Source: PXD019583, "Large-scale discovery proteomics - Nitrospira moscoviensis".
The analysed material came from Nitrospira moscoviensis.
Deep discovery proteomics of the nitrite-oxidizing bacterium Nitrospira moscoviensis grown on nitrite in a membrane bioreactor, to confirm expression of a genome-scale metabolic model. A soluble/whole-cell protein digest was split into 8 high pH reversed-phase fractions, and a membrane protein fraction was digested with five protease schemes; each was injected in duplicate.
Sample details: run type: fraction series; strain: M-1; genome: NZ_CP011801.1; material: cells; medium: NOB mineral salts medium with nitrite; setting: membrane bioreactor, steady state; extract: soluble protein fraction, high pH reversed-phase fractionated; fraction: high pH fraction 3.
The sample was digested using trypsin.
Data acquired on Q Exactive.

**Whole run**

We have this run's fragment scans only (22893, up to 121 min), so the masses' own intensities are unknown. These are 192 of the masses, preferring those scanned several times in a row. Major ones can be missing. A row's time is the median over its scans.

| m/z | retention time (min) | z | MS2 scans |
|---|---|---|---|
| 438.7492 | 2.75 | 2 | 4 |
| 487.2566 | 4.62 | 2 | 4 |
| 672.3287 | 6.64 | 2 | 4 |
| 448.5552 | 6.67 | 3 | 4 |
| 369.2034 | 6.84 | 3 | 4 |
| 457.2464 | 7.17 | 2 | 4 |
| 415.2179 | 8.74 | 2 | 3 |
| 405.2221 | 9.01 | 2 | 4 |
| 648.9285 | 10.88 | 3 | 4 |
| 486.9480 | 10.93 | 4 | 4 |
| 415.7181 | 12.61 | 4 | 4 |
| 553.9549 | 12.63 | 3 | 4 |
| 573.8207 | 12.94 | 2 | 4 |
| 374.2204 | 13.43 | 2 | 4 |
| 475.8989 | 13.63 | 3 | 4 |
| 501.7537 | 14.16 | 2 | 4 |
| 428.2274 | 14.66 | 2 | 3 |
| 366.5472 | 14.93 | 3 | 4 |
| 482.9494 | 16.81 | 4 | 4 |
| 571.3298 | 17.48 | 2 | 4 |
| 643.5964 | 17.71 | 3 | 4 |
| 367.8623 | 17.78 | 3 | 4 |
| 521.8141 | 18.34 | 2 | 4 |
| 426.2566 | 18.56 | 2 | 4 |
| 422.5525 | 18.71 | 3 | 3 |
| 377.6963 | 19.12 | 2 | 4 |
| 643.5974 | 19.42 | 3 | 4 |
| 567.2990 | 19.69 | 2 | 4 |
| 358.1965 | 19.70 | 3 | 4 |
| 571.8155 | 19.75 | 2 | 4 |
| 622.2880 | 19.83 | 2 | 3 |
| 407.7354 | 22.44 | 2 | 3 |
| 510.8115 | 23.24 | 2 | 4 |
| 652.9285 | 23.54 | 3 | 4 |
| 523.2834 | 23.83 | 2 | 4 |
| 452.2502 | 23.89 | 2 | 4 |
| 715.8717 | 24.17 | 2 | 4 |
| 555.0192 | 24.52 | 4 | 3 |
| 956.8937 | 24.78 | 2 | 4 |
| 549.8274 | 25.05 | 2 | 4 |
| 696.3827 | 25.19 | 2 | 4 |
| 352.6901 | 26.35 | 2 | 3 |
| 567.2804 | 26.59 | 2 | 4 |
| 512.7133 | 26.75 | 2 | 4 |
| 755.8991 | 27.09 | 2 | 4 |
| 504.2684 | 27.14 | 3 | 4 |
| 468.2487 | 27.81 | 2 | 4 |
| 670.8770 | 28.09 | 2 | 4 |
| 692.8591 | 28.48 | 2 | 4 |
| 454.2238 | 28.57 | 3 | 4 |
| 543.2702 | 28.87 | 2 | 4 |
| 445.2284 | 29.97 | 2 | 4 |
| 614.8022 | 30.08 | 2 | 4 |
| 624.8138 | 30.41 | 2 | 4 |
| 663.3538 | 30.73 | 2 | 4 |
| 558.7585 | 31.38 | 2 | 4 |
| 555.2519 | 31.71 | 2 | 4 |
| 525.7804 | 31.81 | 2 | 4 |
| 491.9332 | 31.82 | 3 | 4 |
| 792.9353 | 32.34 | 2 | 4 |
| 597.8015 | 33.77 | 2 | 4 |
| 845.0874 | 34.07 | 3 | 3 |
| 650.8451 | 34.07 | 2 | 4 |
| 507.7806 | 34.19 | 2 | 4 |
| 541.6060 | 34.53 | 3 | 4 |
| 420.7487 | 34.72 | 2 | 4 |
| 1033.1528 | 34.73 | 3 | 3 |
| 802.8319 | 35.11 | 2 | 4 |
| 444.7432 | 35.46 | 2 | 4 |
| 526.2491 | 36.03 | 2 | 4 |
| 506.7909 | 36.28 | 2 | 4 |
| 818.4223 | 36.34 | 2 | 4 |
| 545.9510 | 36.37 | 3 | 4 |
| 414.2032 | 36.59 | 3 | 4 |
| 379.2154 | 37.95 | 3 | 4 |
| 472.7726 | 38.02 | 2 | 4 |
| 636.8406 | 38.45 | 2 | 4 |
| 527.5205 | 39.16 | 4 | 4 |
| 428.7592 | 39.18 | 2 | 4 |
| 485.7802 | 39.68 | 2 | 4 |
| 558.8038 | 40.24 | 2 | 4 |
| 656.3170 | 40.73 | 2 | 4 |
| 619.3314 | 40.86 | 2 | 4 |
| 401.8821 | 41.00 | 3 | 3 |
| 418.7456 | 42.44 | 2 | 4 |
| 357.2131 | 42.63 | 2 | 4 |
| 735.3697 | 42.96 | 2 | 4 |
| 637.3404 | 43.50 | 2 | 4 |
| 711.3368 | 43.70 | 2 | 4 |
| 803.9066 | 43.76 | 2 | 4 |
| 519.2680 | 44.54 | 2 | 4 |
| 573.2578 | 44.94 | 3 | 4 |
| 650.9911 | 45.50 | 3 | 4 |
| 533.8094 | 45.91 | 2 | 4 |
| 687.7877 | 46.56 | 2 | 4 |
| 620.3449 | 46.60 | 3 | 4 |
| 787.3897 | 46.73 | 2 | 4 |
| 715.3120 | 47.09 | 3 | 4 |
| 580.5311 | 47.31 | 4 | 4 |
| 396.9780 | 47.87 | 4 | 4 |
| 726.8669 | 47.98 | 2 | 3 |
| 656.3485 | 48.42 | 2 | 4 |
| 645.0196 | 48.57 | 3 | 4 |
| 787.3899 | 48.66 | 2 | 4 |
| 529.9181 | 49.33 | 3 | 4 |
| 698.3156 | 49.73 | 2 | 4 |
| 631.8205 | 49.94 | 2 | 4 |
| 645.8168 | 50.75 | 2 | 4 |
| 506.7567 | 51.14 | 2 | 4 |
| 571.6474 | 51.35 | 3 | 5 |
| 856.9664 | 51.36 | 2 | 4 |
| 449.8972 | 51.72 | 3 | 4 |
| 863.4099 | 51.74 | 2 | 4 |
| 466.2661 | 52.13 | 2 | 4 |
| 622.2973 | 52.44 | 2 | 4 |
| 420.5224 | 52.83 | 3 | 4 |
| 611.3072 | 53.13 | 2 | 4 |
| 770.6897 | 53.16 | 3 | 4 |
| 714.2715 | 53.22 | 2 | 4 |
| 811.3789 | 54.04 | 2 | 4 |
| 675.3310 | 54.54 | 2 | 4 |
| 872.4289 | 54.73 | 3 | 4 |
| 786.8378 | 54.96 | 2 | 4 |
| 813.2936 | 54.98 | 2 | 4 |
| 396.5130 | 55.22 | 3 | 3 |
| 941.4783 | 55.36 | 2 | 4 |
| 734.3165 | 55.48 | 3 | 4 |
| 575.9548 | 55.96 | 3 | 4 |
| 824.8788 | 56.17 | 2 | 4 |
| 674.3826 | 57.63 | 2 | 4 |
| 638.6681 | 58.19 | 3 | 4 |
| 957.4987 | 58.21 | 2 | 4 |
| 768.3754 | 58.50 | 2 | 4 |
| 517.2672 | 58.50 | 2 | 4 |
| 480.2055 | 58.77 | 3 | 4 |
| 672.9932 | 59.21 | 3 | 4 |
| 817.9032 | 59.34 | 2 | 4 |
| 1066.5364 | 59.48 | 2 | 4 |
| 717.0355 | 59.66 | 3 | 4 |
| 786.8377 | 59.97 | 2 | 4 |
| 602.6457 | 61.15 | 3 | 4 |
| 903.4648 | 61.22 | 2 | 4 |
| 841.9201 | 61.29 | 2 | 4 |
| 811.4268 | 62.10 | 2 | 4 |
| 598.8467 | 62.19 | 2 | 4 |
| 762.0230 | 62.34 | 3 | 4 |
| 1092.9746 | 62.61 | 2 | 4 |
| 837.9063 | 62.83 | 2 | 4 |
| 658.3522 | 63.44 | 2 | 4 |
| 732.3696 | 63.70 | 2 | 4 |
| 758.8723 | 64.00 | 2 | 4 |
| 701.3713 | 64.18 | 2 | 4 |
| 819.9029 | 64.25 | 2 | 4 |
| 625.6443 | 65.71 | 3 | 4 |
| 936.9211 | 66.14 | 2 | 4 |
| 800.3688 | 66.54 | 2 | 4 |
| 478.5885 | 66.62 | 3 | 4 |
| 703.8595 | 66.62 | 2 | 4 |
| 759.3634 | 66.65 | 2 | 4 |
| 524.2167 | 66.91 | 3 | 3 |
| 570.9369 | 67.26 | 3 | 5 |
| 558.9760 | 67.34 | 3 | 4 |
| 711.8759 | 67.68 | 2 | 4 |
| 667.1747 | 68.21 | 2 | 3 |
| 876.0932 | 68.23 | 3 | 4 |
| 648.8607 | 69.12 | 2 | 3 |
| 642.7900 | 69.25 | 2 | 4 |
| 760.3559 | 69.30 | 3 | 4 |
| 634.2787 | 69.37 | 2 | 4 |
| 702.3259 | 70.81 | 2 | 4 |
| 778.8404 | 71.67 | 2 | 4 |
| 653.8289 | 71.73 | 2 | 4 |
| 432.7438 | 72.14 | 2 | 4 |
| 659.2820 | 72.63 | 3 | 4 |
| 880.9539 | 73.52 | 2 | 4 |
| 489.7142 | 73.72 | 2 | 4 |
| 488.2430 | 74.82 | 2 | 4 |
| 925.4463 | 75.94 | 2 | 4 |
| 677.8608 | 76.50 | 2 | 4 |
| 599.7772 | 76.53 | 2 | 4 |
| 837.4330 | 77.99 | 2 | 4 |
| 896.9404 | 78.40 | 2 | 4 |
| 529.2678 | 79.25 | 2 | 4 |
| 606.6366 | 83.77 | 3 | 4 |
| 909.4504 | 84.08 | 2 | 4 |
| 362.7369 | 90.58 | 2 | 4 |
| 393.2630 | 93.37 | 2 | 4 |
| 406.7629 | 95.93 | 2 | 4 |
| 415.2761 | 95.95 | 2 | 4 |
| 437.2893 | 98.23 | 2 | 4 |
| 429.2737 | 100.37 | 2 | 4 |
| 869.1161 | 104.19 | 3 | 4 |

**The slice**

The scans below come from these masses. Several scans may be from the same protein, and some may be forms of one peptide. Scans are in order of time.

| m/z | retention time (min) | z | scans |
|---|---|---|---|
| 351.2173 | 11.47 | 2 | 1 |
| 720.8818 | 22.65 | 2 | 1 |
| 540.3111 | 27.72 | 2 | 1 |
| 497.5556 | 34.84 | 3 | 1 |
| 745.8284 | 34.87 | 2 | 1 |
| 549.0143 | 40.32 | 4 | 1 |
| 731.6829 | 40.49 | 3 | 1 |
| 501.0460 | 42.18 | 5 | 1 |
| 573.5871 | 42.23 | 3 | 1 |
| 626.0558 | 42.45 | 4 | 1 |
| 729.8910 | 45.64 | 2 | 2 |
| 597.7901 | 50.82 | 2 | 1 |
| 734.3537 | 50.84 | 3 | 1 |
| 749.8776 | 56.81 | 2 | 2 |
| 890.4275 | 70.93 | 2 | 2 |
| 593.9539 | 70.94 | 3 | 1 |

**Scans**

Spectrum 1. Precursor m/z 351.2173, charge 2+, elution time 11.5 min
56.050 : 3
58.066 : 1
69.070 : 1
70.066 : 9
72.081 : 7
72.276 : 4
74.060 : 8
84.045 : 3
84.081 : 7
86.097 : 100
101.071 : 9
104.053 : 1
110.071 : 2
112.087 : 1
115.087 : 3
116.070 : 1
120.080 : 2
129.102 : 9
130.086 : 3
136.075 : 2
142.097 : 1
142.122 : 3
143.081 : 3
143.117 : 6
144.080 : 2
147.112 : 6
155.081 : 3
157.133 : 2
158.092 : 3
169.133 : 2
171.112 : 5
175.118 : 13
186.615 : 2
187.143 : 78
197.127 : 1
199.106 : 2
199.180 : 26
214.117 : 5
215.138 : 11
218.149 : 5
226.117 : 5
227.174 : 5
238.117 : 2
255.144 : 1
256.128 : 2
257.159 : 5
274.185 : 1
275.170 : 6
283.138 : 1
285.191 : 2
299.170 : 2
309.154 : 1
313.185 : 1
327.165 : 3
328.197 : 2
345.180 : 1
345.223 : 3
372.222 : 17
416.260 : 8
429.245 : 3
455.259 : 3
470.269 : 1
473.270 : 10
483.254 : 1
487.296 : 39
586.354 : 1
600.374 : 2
ID: TLAAAVR
Conf.: very high
Runners-up: none found
From: Haem-binding uptake Tiki superfamily ChaN domain-containing protein (NITMOv2_0262, A0A0K2G6V1)
Ions assigned:
72.081	immonium V
74.060	a1
86.097	immonium L/I
112.087	immonium R-17
115.087	int AA-28
143.081	int AA
143.117	int AV-28
158.092	y1-17
171.112	int AV
175.118	y1
187.143	a2
197.127	b2-18
214.117	int AAA
215.138	b2
257.159	y2-17
274.185	y2
313.185	int AAAV
328.197	y3-17
345.223	y3
416.260	y4
470.269	y5-17
487.296	y5
600.374	y6
Further peaks fit a co-eluting peptide: LITPGAK [z=2] - y1 147.112, y2 218.149, b2 227.174, y3 275.170, y4 372.222, y5 473.270, y6 586.354

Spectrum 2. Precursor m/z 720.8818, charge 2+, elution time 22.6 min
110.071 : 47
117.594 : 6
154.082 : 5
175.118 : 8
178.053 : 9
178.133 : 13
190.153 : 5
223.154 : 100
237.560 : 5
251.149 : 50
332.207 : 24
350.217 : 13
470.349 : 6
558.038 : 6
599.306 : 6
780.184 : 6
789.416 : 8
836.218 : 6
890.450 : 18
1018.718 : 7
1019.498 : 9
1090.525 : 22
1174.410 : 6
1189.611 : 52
ID: HIVAETTGGSIQAR at M+1
Conf.: high
Runners-up: none found
From: Novel STAND NTPase 5 domain-containing protein (NITMOv2_0746, A0A0K2G995)
Ions assigned:
110.071	immonium H
175.118	y1
223.154	a2
251.149	b2
332.207	b3-18
350.217	b3
789.416	y8
1019.498	y10
1189.611	y12

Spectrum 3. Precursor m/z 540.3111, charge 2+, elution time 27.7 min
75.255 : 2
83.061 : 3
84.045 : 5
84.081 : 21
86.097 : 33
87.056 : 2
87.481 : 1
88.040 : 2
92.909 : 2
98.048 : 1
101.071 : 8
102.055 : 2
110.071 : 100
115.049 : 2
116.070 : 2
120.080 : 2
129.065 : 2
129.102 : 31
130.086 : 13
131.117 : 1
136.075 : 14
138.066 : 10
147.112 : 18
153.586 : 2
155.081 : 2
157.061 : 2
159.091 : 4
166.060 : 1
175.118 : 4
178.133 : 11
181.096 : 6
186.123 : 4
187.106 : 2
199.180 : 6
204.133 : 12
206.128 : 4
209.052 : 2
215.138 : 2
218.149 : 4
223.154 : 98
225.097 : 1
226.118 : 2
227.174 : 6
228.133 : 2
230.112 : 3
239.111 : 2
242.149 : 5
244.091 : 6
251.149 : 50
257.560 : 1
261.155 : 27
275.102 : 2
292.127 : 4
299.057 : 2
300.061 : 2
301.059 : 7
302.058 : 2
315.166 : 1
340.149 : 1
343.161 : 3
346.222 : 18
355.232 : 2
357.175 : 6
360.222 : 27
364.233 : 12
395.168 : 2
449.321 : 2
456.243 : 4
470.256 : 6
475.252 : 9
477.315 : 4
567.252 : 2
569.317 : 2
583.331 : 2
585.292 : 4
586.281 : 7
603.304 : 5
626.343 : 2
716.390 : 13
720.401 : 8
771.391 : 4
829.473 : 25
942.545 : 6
ID: HIILQDVGGK
Conf.: very high
Runners-up: none found
From: Molybdopterin-synthase adenylyltransferase (moeB, A0A0K2GDY5)
Ions assigned:
84.045	immonium Q-17
84.081	immonium K-17
86.097	immonium L/I
87.056	int GG-28
88.040	immonium D
101.071	immonium Q
110.071	immonium H
115.049	int GG
129.102	y1-18
130.086	y1-17
147.112	y1
186.123	y2-18
187.106	y2-17
199.180	int II-28
204.133	y2
223.154	a2
227.174	int II
242.149	int LQ
244.091	int QD
251.149	b2
261.155	y3
343.161	int QDV
346.222	b3-18
355.232	int ILQ
357.175	int LQD
360.222	y4
364.233	b3
449.321	a4
456.243	int LQDV
470.256	int ILQD
475.252	y5
477.315	b4
585.292	y6-18
586.281	y6-17
603.304	y6
716.390	y7
720.401	b6
829.473	y8

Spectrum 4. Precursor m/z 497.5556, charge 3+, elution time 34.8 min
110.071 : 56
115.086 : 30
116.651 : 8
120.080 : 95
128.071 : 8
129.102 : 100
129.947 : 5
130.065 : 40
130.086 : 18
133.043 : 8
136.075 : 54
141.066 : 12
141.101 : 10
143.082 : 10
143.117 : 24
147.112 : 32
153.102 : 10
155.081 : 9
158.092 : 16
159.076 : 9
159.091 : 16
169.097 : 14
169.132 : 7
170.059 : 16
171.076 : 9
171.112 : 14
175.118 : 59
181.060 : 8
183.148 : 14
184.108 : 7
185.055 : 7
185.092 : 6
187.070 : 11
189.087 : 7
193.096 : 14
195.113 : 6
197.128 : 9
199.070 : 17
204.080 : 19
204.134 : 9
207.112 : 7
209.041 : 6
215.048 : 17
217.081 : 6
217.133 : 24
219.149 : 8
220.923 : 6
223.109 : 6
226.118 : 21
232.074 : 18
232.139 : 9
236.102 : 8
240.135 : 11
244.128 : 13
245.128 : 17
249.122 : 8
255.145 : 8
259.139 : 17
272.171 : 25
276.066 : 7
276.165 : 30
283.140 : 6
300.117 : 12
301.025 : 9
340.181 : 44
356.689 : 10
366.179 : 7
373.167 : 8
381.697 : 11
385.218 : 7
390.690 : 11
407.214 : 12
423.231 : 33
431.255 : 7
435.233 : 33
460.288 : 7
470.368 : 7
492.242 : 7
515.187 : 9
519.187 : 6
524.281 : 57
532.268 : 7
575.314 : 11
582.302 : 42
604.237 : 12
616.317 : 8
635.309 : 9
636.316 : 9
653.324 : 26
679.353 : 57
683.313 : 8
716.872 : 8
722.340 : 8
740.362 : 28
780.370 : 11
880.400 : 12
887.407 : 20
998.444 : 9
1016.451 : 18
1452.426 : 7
ID: AC(cam)DKEFSETFTR
Conf.: very high
Runners-up: none found
From: Novel STAND NTPase 5 domain-containing protein (NITMOv2_0746, A0A0K2G995)
Ions assigned:
120.080	immonium F
133.043	immonium C(cam)
158.092	y1-17
175.118	y1
204.080	a2
232.074	b2
259.139	y2-17
276.165	y2
373.167	int DKE
423.231	y3
492.242	int KEFS
524.281	y4
604.237	b5
635.309	y5-18
653.324	y5
722.340	y6-18

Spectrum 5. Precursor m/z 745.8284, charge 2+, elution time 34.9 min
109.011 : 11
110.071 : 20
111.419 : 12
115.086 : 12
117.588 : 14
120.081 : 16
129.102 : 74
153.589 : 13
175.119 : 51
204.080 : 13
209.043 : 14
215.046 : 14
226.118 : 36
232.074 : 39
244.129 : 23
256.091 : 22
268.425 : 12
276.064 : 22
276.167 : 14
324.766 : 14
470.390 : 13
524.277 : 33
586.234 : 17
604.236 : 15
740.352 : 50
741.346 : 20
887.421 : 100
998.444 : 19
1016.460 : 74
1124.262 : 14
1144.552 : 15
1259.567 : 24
Same neutral mass as scan 4, at another charge and at about the same time. Recurring here: scan 4's b2, b5, y1, y2 and y4.
ID: AC(cam)DKEFSETFTR
Conf.: very high
Runners-up: none found
From: Novel STAND NTPase 5 domain-containing protein (NITMOv2_0746, A0A0K2G995)
Ions assigned:
120.081	immonium F
175.119	y1
204.080	a2
232.074	b2
244.129	int DK
276.064	int C(cam)D
276.167	y2
524.277	y4
586.234	b5-18
604.236	b5
740.352	y6
887.421	y7
998.444	y8-18
1016.460	y8
1144.552	y9
1259.567	y10

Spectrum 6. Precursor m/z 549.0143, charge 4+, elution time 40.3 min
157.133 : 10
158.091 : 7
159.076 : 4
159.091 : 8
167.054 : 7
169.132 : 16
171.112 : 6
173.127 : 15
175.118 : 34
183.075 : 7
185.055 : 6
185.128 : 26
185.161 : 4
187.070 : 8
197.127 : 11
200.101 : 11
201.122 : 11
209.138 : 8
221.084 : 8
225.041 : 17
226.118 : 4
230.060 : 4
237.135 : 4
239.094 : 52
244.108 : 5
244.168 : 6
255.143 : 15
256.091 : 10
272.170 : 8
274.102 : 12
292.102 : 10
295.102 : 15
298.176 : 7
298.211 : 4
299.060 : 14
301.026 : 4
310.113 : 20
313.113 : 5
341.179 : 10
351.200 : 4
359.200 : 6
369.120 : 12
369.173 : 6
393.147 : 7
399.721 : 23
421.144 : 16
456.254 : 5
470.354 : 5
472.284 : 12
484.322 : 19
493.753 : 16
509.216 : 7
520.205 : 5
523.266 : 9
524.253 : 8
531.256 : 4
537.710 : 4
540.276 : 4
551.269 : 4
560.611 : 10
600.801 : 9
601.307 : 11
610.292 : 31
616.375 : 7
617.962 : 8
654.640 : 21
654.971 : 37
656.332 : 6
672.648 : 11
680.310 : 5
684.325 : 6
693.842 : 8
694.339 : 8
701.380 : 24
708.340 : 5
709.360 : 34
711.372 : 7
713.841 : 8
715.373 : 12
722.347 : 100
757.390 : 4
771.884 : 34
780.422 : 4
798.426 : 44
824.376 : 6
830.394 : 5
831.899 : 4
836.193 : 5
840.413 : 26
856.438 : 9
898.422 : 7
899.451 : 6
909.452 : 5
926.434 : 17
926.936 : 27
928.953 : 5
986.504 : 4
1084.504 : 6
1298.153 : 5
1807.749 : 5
ID: AAAQGDHVGWVDRDNELSPR
Conf.: very high
Runners-up: none found
From: Novel STAND NTPase 5 domain-containing protein (NITMOv2_0746, A0A0K2G995)
Ions assigned:
158.091	y1-17
159.091	immonium W
175.118	y1
255.143	y2-17
272.170	y2
298.176	int LSP
310.113	int GDH
359.200	y3
472.284	y4
493.753	y8^2+
531.256	y19^4+
551.269	y9^2+
560.611	y14^3+
600.801	y10^2+
601.307	y10^2+ M+1
617.962	y16^3+
684.325	y18^3+
693.842	y11^2+
694.339	y11^2+ M+1
713.841	y12-17^2+
715.373	y6
722.347	y12^2+
771.884	y13^2+
830.394	y7
831.899	y14-17^2+
840.413	y14^2+
926.434	y16^2+
926.936	y16^2+ M+1
986.504	y8
1084.504	y9-17

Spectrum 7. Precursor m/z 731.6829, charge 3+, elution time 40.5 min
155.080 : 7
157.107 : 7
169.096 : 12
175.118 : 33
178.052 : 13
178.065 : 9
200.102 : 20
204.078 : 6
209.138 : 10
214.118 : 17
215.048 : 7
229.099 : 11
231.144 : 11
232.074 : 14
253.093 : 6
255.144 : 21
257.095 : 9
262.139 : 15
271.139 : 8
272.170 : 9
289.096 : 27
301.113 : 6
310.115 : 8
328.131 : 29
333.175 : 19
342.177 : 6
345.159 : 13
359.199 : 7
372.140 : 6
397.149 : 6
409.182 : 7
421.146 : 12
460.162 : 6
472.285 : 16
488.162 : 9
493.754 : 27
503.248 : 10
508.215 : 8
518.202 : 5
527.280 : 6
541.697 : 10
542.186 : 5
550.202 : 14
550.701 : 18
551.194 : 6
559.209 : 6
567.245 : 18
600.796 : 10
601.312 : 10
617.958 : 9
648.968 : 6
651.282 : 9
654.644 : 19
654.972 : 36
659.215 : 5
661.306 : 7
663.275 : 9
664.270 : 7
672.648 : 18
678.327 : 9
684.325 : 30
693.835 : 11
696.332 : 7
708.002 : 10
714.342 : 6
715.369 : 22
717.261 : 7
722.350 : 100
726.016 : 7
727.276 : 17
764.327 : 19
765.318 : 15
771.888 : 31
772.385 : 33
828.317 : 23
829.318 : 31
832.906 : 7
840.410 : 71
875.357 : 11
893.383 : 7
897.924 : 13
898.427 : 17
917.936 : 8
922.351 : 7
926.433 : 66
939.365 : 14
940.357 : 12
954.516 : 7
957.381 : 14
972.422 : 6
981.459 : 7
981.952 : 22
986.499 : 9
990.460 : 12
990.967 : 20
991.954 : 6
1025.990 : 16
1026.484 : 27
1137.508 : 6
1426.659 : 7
Same neutral mass as scan 6, in a different charge state and at about the same time. The peaks in common include scan 6's y8^2+, y10^2+, y11^2+, y12^2+, y13^2+, y14^2+, y16^2+ and y18^3+.
ID: AAAQGDHVGWVDRDNELSPR
Conf.: very high
Runners-up: none found
From: Novel STAND NTPase 5 domain-containing protein (NITMOv2_0746, A0A0K2G995)
Ions assigned:
157.107	y1-18
175.118	y1
214.118	b3
255.144	y2-17
271.139	int AAQ
272.170	y2
301.113	int QGD
310.115	int GDH
342.177	b4
359.199	y3
409.182	int GDHV
472.285	y4
493.754	y8^2+
600.796	y10^2+
651.282	b7
684.325	y18^3+
693.835	y11^2+
708.002	y19^3+
715.369	y6
722.350	y12^2+
726.016	parent-17^3+
771.888	y13^2+
772.385	y13^2+ M+1
840.410	y14^2+
897.924	y15^2+
898.427	y15^2+ M+1
917.936	b17^2+
926.433	y16^2+
981.459	y17-18^2+
981.952	y17-17^2+
986.499	y8
990.460	y17^2+
990.967	y17^2+ M+1
1025.990	y18^2+
1026.484	y18^2+ M+1
1426.659	y12-17
Further peaks fit a co-eluting peptide: C(cam)LAC(cam)QTC(cam)SM(ox)ADK [z=2] - y2 262.139, y3 333.175, b3 345.159, y5 567.245, y6 727.276, y7 828.317

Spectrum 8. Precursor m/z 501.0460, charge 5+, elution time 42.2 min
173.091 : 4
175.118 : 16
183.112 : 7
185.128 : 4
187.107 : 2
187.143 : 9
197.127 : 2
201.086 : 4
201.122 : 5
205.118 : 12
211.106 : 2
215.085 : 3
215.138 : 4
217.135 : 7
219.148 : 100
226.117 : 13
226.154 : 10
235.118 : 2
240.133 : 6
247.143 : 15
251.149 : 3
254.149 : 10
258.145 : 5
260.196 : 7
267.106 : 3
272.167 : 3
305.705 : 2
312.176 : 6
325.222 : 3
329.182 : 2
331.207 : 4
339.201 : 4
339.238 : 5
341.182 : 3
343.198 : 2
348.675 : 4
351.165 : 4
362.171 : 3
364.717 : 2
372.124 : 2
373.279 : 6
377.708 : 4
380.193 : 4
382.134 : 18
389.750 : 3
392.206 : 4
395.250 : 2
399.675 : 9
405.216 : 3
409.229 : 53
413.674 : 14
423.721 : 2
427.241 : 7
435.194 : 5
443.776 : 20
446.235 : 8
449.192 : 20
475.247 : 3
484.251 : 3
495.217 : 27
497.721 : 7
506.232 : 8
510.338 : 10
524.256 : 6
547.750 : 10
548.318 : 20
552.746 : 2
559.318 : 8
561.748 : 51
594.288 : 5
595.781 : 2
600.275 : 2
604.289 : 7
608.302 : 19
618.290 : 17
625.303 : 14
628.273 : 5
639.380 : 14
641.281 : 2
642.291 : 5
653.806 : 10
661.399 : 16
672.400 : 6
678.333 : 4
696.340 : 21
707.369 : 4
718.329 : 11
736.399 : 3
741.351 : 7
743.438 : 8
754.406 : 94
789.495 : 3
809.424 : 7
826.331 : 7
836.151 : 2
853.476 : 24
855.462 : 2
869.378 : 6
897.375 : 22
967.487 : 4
ID: SGRDESGHAPQLAEVGTLATDPHR
Conf.: very high
Runners-up: none found
From: Novel STAND NTPase 5 domain-containing protein (NITMOv2_0746, A0A0K2G995)
Ions assigned:
173.091	int AT
175.118	y1
185.128	int LA
187.143	int TL-28
197.127	int TL-18
201.086	int AE
205.118	y3^2+
215.138	int TL
226.117	int PQ
235.118	int PH
240.133	int VGT-18
258.145	int VGT
312.176	y2
339.201	int PQL
343.198	int GTLA
348.675	y6^2+
392.206	y3-17
405.216	y7^2+
409.229	y3
413.674	b8^2+
449.192	b9^2+
475.247	y9-18^2+
484.251	y9^2+
497.721	b10^2+
524.256	y4
552.746	b11-18^2+
561.748	b11^2+
618.290	b12^2+
625.303	y5
653.806	b13^2+
678.333	y6-18
696.340	y6
718.329	b14^2+
809.424	y7
869.378	a9
897.375	b9
967.487	y9

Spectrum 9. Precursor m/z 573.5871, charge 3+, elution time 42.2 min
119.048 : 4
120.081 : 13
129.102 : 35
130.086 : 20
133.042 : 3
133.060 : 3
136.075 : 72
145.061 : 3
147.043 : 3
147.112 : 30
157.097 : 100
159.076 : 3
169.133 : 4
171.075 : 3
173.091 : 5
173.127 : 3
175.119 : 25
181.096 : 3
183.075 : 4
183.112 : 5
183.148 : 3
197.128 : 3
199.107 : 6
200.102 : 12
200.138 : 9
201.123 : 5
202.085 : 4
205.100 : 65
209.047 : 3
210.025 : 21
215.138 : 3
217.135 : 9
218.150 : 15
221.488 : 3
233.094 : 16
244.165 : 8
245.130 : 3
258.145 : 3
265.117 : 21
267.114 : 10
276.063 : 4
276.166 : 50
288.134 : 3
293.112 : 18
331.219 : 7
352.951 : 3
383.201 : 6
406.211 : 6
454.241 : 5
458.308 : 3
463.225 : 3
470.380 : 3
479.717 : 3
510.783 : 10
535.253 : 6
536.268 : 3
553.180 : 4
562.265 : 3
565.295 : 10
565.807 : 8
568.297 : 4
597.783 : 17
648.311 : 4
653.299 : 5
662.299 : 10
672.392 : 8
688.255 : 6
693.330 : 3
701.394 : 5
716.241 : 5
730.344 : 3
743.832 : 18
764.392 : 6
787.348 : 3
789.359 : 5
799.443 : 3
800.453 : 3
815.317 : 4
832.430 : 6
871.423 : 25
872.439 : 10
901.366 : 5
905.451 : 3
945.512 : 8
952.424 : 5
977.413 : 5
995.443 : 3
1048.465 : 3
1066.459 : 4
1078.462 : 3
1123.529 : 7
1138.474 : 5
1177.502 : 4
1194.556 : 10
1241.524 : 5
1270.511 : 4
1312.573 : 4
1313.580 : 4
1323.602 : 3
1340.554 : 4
ID: TMYEASMVRDEGMAK
Conf.: very high
Runners-up: none found
From: Haem-binding uptake Tiki superfamily ChaN domain-containing protein (NITMOv2_0262, A0A0K2G6V1)
Ions assigned:
129.102	y1-18
130.086	y1-17
136.075	immonium Y
147.112	y1
200.138	y2-18
201.123	y2-17
205.100	a2
218.150	y2
233.094	b2
406.211	y4
535.253	y5
562.265	y10^2+
597.783	y11^2+
653.299	y12-18^2+
662.299	y12^2+
743.832	y13^2+
789.359	y7-17
905.451	y8
1123.529	y10
1194.556	y11
1323.602	y12

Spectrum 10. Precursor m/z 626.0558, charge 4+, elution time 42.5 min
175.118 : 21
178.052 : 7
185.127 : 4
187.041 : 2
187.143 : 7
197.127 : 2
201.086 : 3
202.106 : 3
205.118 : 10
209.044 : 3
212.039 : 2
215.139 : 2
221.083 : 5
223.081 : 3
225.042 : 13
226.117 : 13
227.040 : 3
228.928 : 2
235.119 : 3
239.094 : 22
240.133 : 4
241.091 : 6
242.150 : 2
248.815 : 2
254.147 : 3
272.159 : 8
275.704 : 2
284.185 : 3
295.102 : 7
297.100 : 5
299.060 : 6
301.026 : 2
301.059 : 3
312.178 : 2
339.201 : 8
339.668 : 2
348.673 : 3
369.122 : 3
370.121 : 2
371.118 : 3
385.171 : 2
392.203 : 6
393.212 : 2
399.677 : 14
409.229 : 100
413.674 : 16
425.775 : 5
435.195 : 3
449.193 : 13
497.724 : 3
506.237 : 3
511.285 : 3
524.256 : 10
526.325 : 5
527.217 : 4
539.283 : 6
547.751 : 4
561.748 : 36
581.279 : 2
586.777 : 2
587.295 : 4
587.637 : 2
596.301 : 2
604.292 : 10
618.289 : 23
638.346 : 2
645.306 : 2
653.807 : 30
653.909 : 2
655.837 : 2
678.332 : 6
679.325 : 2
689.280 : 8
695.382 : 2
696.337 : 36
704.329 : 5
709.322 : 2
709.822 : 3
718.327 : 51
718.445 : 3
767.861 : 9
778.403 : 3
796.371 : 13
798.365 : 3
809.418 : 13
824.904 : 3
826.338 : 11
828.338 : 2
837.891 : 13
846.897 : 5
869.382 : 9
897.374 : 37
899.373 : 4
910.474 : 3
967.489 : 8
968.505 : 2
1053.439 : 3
Same neutral mass as scan 8, in a different charge state and at about the same time. Recurring here: that scan's y2, y3, y3^2+, y4, y6, y6^2+, y7 and y9.
ID: SGRDESGHAPQLAEVGTLATDPHR
Conf.: very high
Runners-up: none found
From: Novel STAND NTPase 5 domain-containing protein (NITMOv2_0746, A0A0K2G995)
Ions assigned:
175.118	y1
185.127	int LA
187.143	int TL-28
197.127	int TL-18
201.086	int AE
205.118	y3^2+
215.139	int TL
226.117	int PQ
235.119	int PH
242.150	int QL
254.147	int GTL-18
272.159	int GTL
312.178	y2
339.201	int PQL
339.668	y6-18^2+
348.673	y6^2+
385.171	int ATDP
392.203	y3-17
409.229	y3
413.674	b8^2+
449.193	b9^2+
497.724	b10^2+
524.256	y4
527.217	b5-18
539.283	int PQLAE
561.748	b11^2+
618.289	b12^2+
638.346	int PQLAEV
653.807	b13^2+
678.332	y6-18
689.280	b7
696.337	y6
709.322	b14-18^2+
709.822	b14-17^2+
718.327	b14^2+
767.861	b15^2+
796.371	b16^2+
809.418	y7
826.338	b8
837.891	b17-18^2+
846.897	b17^2+
869.382	a9
897.374	b9
910.474	y8
967.489	y9

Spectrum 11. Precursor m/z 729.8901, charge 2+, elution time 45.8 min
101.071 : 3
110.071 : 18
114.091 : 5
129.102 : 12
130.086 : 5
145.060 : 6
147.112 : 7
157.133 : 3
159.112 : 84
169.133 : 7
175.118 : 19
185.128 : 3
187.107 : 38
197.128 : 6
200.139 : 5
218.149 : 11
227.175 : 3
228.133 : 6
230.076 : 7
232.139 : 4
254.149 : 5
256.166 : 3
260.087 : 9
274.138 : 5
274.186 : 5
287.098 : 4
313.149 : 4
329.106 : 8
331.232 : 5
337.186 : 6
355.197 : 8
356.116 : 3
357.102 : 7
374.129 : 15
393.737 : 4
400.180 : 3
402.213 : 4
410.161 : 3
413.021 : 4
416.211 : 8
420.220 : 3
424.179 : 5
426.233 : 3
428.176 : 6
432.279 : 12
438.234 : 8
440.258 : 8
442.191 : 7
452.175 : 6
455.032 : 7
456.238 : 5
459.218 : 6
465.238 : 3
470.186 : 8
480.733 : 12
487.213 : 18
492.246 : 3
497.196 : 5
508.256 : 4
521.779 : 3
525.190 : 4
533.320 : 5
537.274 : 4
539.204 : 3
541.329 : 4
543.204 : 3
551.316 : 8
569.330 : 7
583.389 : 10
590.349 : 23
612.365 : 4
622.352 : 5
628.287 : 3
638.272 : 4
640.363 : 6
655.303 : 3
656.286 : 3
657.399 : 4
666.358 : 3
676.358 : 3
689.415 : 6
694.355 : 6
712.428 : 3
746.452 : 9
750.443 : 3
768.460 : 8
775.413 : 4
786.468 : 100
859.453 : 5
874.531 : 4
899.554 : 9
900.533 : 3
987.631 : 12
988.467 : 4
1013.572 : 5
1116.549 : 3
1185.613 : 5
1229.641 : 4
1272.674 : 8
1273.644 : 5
ID: SVSGDNLPVGTTLAK
Conf.: very high
Runners-up: none found
From: Novel STAND NTPase 5 domain-containing protein (NITMOv2_0746, A0A0K2G995)
Ions assigned:
129.102	y1-18
130.086	y1-17
145.060	int SG
147.112	y1
157.133	int LA-28
159.112	a2
169.133	int PV-28
185.128	int LA
187.107	b2
197.128	int PV
200.139	y2-18
218.149	y2
228.133	int NL
230.076	int DN
254.149	int PVG
260.087	int SGD
274.138	b3
287.098	int GDN
313.149	b4-18
331.232	y3
355.197	int PVGT
374.129	int SGDN
393.737	y8^2+
400.180	int GDNL
428.176	b5-18
432.279	y4
543.204	b6-17
569.330	int PVGTTL
590.349	y6
655.303	b7-18
656.286	b7-17
689.415	y7
768.460	y8-18
786.468	y8
899.554	y9
1272.674	y13
Further peaks fit a co-eluting peptide: RHVDSVHELQESDQALLGR [z=3] - y1 175.118, y2 232.139, y6 657.399, b6 694.355, y8 859.453, y11 1229.641

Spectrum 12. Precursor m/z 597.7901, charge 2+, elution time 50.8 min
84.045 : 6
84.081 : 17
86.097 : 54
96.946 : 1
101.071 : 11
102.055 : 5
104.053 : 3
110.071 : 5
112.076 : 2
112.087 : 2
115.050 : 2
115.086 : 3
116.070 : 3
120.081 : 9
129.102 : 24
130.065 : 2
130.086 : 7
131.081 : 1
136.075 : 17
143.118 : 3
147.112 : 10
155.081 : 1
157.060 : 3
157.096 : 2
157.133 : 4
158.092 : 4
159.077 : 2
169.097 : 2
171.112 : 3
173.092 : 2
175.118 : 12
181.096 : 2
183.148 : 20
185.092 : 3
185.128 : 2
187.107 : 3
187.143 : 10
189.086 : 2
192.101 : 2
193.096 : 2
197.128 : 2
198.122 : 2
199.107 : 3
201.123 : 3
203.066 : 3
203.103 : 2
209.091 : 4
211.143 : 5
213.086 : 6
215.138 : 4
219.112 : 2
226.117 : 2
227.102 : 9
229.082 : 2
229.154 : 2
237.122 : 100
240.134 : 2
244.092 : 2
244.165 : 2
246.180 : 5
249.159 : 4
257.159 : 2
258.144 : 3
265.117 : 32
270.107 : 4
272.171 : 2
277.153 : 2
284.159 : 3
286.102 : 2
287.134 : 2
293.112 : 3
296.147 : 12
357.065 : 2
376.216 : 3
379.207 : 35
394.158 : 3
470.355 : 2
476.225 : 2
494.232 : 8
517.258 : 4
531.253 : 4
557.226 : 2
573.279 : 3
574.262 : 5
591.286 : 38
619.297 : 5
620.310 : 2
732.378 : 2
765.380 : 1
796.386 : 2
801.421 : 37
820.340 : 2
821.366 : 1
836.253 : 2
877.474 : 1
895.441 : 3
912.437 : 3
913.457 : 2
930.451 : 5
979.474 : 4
ID: TYEPIPN(deam)GFR
Conf.: very high
Runners-up: none found
From: Rieske iron-sulfur protein (NITMOv2_4519, A0A0K2GIW0)
Ions assigned:
84.045	immonium E-18
86.097	immonium L/I
102.055	immonium E
112.087	immonium R-17
120.081	immonium F
136.075	immonium Y
158.092	y1-17
175.118	y1
183.148	int PI-28
185.092	int PN(deam)-28
199.107	int EP-28
209.091	int EP-18
211.143	int PI
213.086	int PN(deam)
227.102	int EP
237.122	a2
265.117	b2
270.107	int PN(deam)G
293.112	int YE
296.147	y5^2+
379.207	y3
394.158	b3
476.225	y4-18
494.232	y4
574.262	y5-17
591.286	y5
801.421	y7

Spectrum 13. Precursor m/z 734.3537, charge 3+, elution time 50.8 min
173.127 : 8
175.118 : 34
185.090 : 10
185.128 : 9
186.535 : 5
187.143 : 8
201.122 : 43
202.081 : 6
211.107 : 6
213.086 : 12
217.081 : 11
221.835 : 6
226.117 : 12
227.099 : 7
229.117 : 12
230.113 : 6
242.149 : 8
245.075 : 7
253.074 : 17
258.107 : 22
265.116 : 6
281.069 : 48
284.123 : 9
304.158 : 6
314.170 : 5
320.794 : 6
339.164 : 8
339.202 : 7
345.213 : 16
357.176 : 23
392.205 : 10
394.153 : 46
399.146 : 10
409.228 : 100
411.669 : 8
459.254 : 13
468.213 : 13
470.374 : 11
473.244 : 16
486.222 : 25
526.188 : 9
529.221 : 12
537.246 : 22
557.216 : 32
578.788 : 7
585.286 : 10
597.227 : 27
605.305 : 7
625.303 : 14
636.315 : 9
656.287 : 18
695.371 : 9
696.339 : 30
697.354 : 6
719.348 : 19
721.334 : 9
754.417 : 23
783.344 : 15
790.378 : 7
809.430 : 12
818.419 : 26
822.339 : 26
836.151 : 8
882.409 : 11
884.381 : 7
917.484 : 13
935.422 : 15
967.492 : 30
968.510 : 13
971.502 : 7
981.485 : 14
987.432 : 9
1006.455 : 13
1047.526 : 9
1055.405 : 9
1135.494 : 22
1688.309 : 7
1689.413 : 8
Against scan 8, this peptide measures about 300.15 Da lighter. Shared peaks include that scan's y1, y3, y5, y6, y7 and y9. Moved by the same mass, divided by the ion's charge: that scan's b9 to 597.227 (b6 here), b11^2+ to 411.669 (b8^2+ here), b12^2+ to 468.213 (b9^2+ here).
ID: DESGHAPQLAEVGTLATDPHR
Conf.: very high
Runners-up: none found
From: Novel STAND NTPase 5 domain-containing protein (NITMOv2_0746, A0A0K2G995)
Ions assigned:
175.118	y1
217.081	a2
245.075	b2
314.170	int LAE
339.202	int PQL
357.176	int AEVG
392.205	y3-17
409.228	y3
411.669	b8^2+
468.213	b9^2+
526.188	b5
597.227	b6
625.303	y5
696.339	y6
809.430	y7
822.339	b8
935.422	b9
967.492	y9
1006.455	b10
1135.494	b11

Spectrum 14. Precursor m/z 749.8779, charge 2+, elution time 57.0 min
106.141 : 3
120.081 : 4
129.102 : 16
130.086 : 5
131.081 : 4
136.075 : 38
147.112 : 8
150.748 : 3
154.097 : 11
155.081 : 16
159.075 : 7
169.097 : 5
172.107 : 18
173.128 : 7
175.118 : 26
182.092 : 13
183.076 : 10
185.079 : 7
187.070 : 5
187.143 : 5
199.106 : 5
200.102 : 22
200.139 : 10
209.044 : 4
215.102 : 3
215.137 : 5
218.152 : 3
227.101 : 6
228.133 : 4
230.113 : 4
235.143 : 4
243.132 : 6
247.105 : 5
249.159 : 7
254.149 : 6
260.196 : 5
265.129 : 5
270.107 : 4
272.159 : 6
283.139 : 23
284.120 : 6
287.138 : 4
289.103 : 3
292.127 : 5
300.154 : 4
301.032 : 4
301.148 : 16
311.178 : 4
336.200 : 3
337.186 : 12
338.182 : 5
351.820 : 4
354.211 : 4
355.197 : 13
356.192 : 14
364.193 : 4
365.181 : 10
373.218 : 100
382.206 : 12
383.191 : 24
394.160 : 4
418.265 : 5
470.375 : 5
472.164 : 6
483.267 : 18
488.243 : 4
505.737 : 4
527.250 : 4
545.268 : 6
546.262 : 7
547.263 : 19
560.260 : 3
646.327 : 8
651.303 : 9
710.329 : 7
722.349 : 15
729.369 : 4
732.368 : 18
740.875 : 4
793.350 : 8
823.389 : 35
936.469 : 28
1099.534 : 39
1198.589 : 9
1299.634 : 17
ID: QATVYLTAYDPTR
Conf.: very high
Runners-up: none found
From: Haem-binding uptake Tiki superfamily ChaN domain-containing protein (NITMOv2_0262, A0A0K2G6V1)
Ions assigned:
136.075	immonium Y
172.107	a2
175.118	y1
182.092	b2-18
183.076	b2-17
187.143	int LT-28
199.106	int PT
200.102	b2
215.137	int LT
254.149	int ATV-18
272.159	int ATV
283.139	b3-18
284.120	b3-17
301.148	b3
356.192	y3-17
373.218	y3
382.206	b4-18
383.191	b4-17
488.243	y4
545.268	b5-18
651.303	y5
722.349	y6
740.875	parent-18^2+
823.389	y7
936.469	y8
1099.534	y9
1198.589	y10
1299.634	y11

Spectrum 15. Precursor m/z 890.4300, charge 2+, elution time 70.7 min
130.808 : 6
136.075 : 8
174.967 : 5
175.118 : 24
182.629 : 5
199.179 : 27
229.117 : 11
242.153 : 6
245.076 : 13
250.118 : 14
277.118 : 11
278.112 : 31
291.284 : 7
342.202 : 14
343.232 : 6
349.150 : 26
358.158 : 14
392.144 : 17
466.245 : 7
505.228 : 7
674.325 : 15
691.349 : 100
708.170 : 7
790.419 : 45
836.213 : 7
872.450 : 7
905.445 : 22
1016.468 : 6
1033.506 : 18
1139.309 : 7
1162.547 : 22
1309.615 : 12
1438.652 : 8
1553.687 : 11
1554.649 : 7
ID: ILDEFEQDVPQGAYR
Conf.: very high
Runners-up: none found
From: Gamma-glutamylcyclotransferase (NITMOv2_1740, A0A0K2GB37)
Ions assigned:
136.075	immonium Y
175.118	y1
199.179	a2
229.117	int LD
245.076	int DE
277.118	int EF
342.202	b3
358.158	int LDE
392.144	int DEF
466.245	y4
505.228	int LDEF
674.325	y6-17
691.349	y6
790.419	y7
905.445	y8
1016.468	y9-17
1033.506	y9
1162.547	y10
1309.615	y11
1438.652	y12
1553.687	y13

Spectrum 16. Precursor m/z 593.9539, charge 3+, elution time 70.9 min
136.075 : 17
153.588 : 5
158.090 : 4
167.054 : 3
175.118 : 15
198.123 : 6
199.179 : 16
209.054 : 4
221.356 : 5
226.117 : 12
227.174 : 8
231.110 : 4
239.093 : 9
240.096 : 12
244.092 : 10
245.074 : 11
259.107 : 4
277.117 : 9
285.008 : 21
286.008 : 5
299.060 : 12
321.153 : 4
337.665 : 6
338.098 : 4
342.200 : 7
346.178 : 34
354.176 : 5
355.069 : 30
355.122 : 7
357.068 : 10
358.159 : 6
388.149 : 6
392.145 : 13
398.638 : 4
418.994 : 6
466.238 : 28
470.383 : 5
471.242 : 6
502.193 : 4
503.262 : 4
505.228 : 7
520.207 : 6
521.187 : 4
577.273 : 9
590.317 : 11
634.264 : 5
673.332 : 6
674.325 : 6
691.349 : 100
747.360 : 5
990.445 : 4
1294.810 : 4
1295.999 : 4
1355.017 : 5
Same neutral mass as scan 15, at another charge and at about the same time. Recurring here: scan 15's b3, y1, y4 and y6.
ID: ILDEFEQDVPQGAYR
Conf.: very high
Runners-up: none found
From: Gamma-glutamylcyclotransferase (NITMOv2_1740, A0A0K2GB37)
Ions assigned:
136.075	immonium Y
158.090	y1-17
175.118	y1
198.123	int PQ-28
199.179	a2
226.117	int PQ
227.174	b2
244.092	int QD
245.074	int DE
259.107	int EF-18
277.117	int EF
321.153	y2-17
337.665	y6-17^2+
342.200	b3
346.178	y6^2+
354.176	int PQGA
358.159	int LDE
392.145	int DEF
466.238	y4
471.242	b4
505.228	int LDEF
521.187	int DEFE
577.273	y5-17
674.325	y6-17
691.349	y6
990.445	b8

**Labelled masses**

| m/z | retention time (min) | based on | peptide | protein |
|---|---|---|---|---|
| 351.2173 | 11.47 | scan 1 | TLAAAVR | Haem-binding uptake Tiki superfamily ChaN domain-containing protein (A0A0K2G6V1) |
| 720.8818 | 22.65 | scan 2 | HIVAETTGGSIQAR at M+1 | Novel STAND NTPase 5 domain-containing protein (A0A0K2G995) |
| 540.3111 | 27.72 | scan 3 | HIILQDVGGK | moeB |
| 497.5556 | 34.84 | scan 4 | AC(cam)DKEFSETFTR | Novel STAND NTPase 5 domain-containing protein (A0A0K2G995) |
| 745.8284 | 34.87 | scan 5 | AC(cam)DKEFSETFTR | Novel STAND NTPase 5 domain-containing protein (A0A0K2G995) |
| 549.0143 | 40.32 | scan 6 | AAAQGDHVGWVDRDNELSPR | Novel STAND NTPase 5 domain-containing protein (A0A0K2G995) |
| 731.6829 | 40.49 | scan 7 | AAAQGDHVGWVDRDNELSPR | Novel STAND NTPase 5 domain-containing protein (A0A0K2G995) |
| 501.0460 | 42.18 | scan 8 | SGRDESGHAPQLAEVGTLATDPHR | Novel STAND NTPase 5 domain-containing protein (A0A0K2G995) |
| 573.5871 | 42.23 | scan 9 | TMYEASMVRDEGMAK | Haem-binding uptake Tiki superfamily ChaN domain-containing protein (A0A0K2G6V1) |
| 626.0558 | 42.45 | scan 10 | SGRDESGHAPQLAEVGTLATDPHR | Novel STAND NTPase 5 domain-containing protein (A0A0K2G995) |
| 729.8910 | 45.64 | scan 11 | SVSGDNLPVGTTLAK | Novel STAND NTPase 5 domain-containing protein (A0A0K2G995) |
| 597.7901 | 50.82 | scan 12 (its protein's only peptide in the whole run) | TYEPIPN(deam)GFR | Rieske iron-sulfur protein (A0A0K2GIW0) (rests on one peptide) |
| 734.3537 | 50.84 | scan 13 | DESGHAPQLAEVGTLATDPHR | Novel STAND NTPase 5 domain-containing protein (A0A0K2G995) |
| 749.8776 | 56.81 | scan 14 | QATVYLTAYDPTR | Haem-binding uptake Tiki superfamily ChaN domain-containing protein (A0A0K2G6V1) |
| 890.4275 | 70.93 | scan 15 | ILDEFEQDVPQGAYR | Gamma-glutamylcyclotransferase (A0A0K2GB37) |
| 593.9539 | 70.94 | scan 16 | ILDEFEQDVPQGAYR | Gamma-glutamylcyclotransferase (A0A0K2GB37) |

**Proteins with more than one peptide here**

- Scans 1, 9 and 14: 3 peptides of Haem-binding uptake Tiki superfamily ChaN domain-containing protein (NITMOv2_0262, A0A0K2G6V1). These scans cover residues 223-244 and 286-298 of its 329 residues.
- Scans 2, 4, 5, 6, 7, 8, 10, 11 and 13: 6 peptides of Novel STAND NTPase 5 domain-containing protein (NITMOv2_0746, A0A0K2G995). These scans cover residues 48-62, 299-322, 346-357, 389-408 and 595-608 of its 836 residues.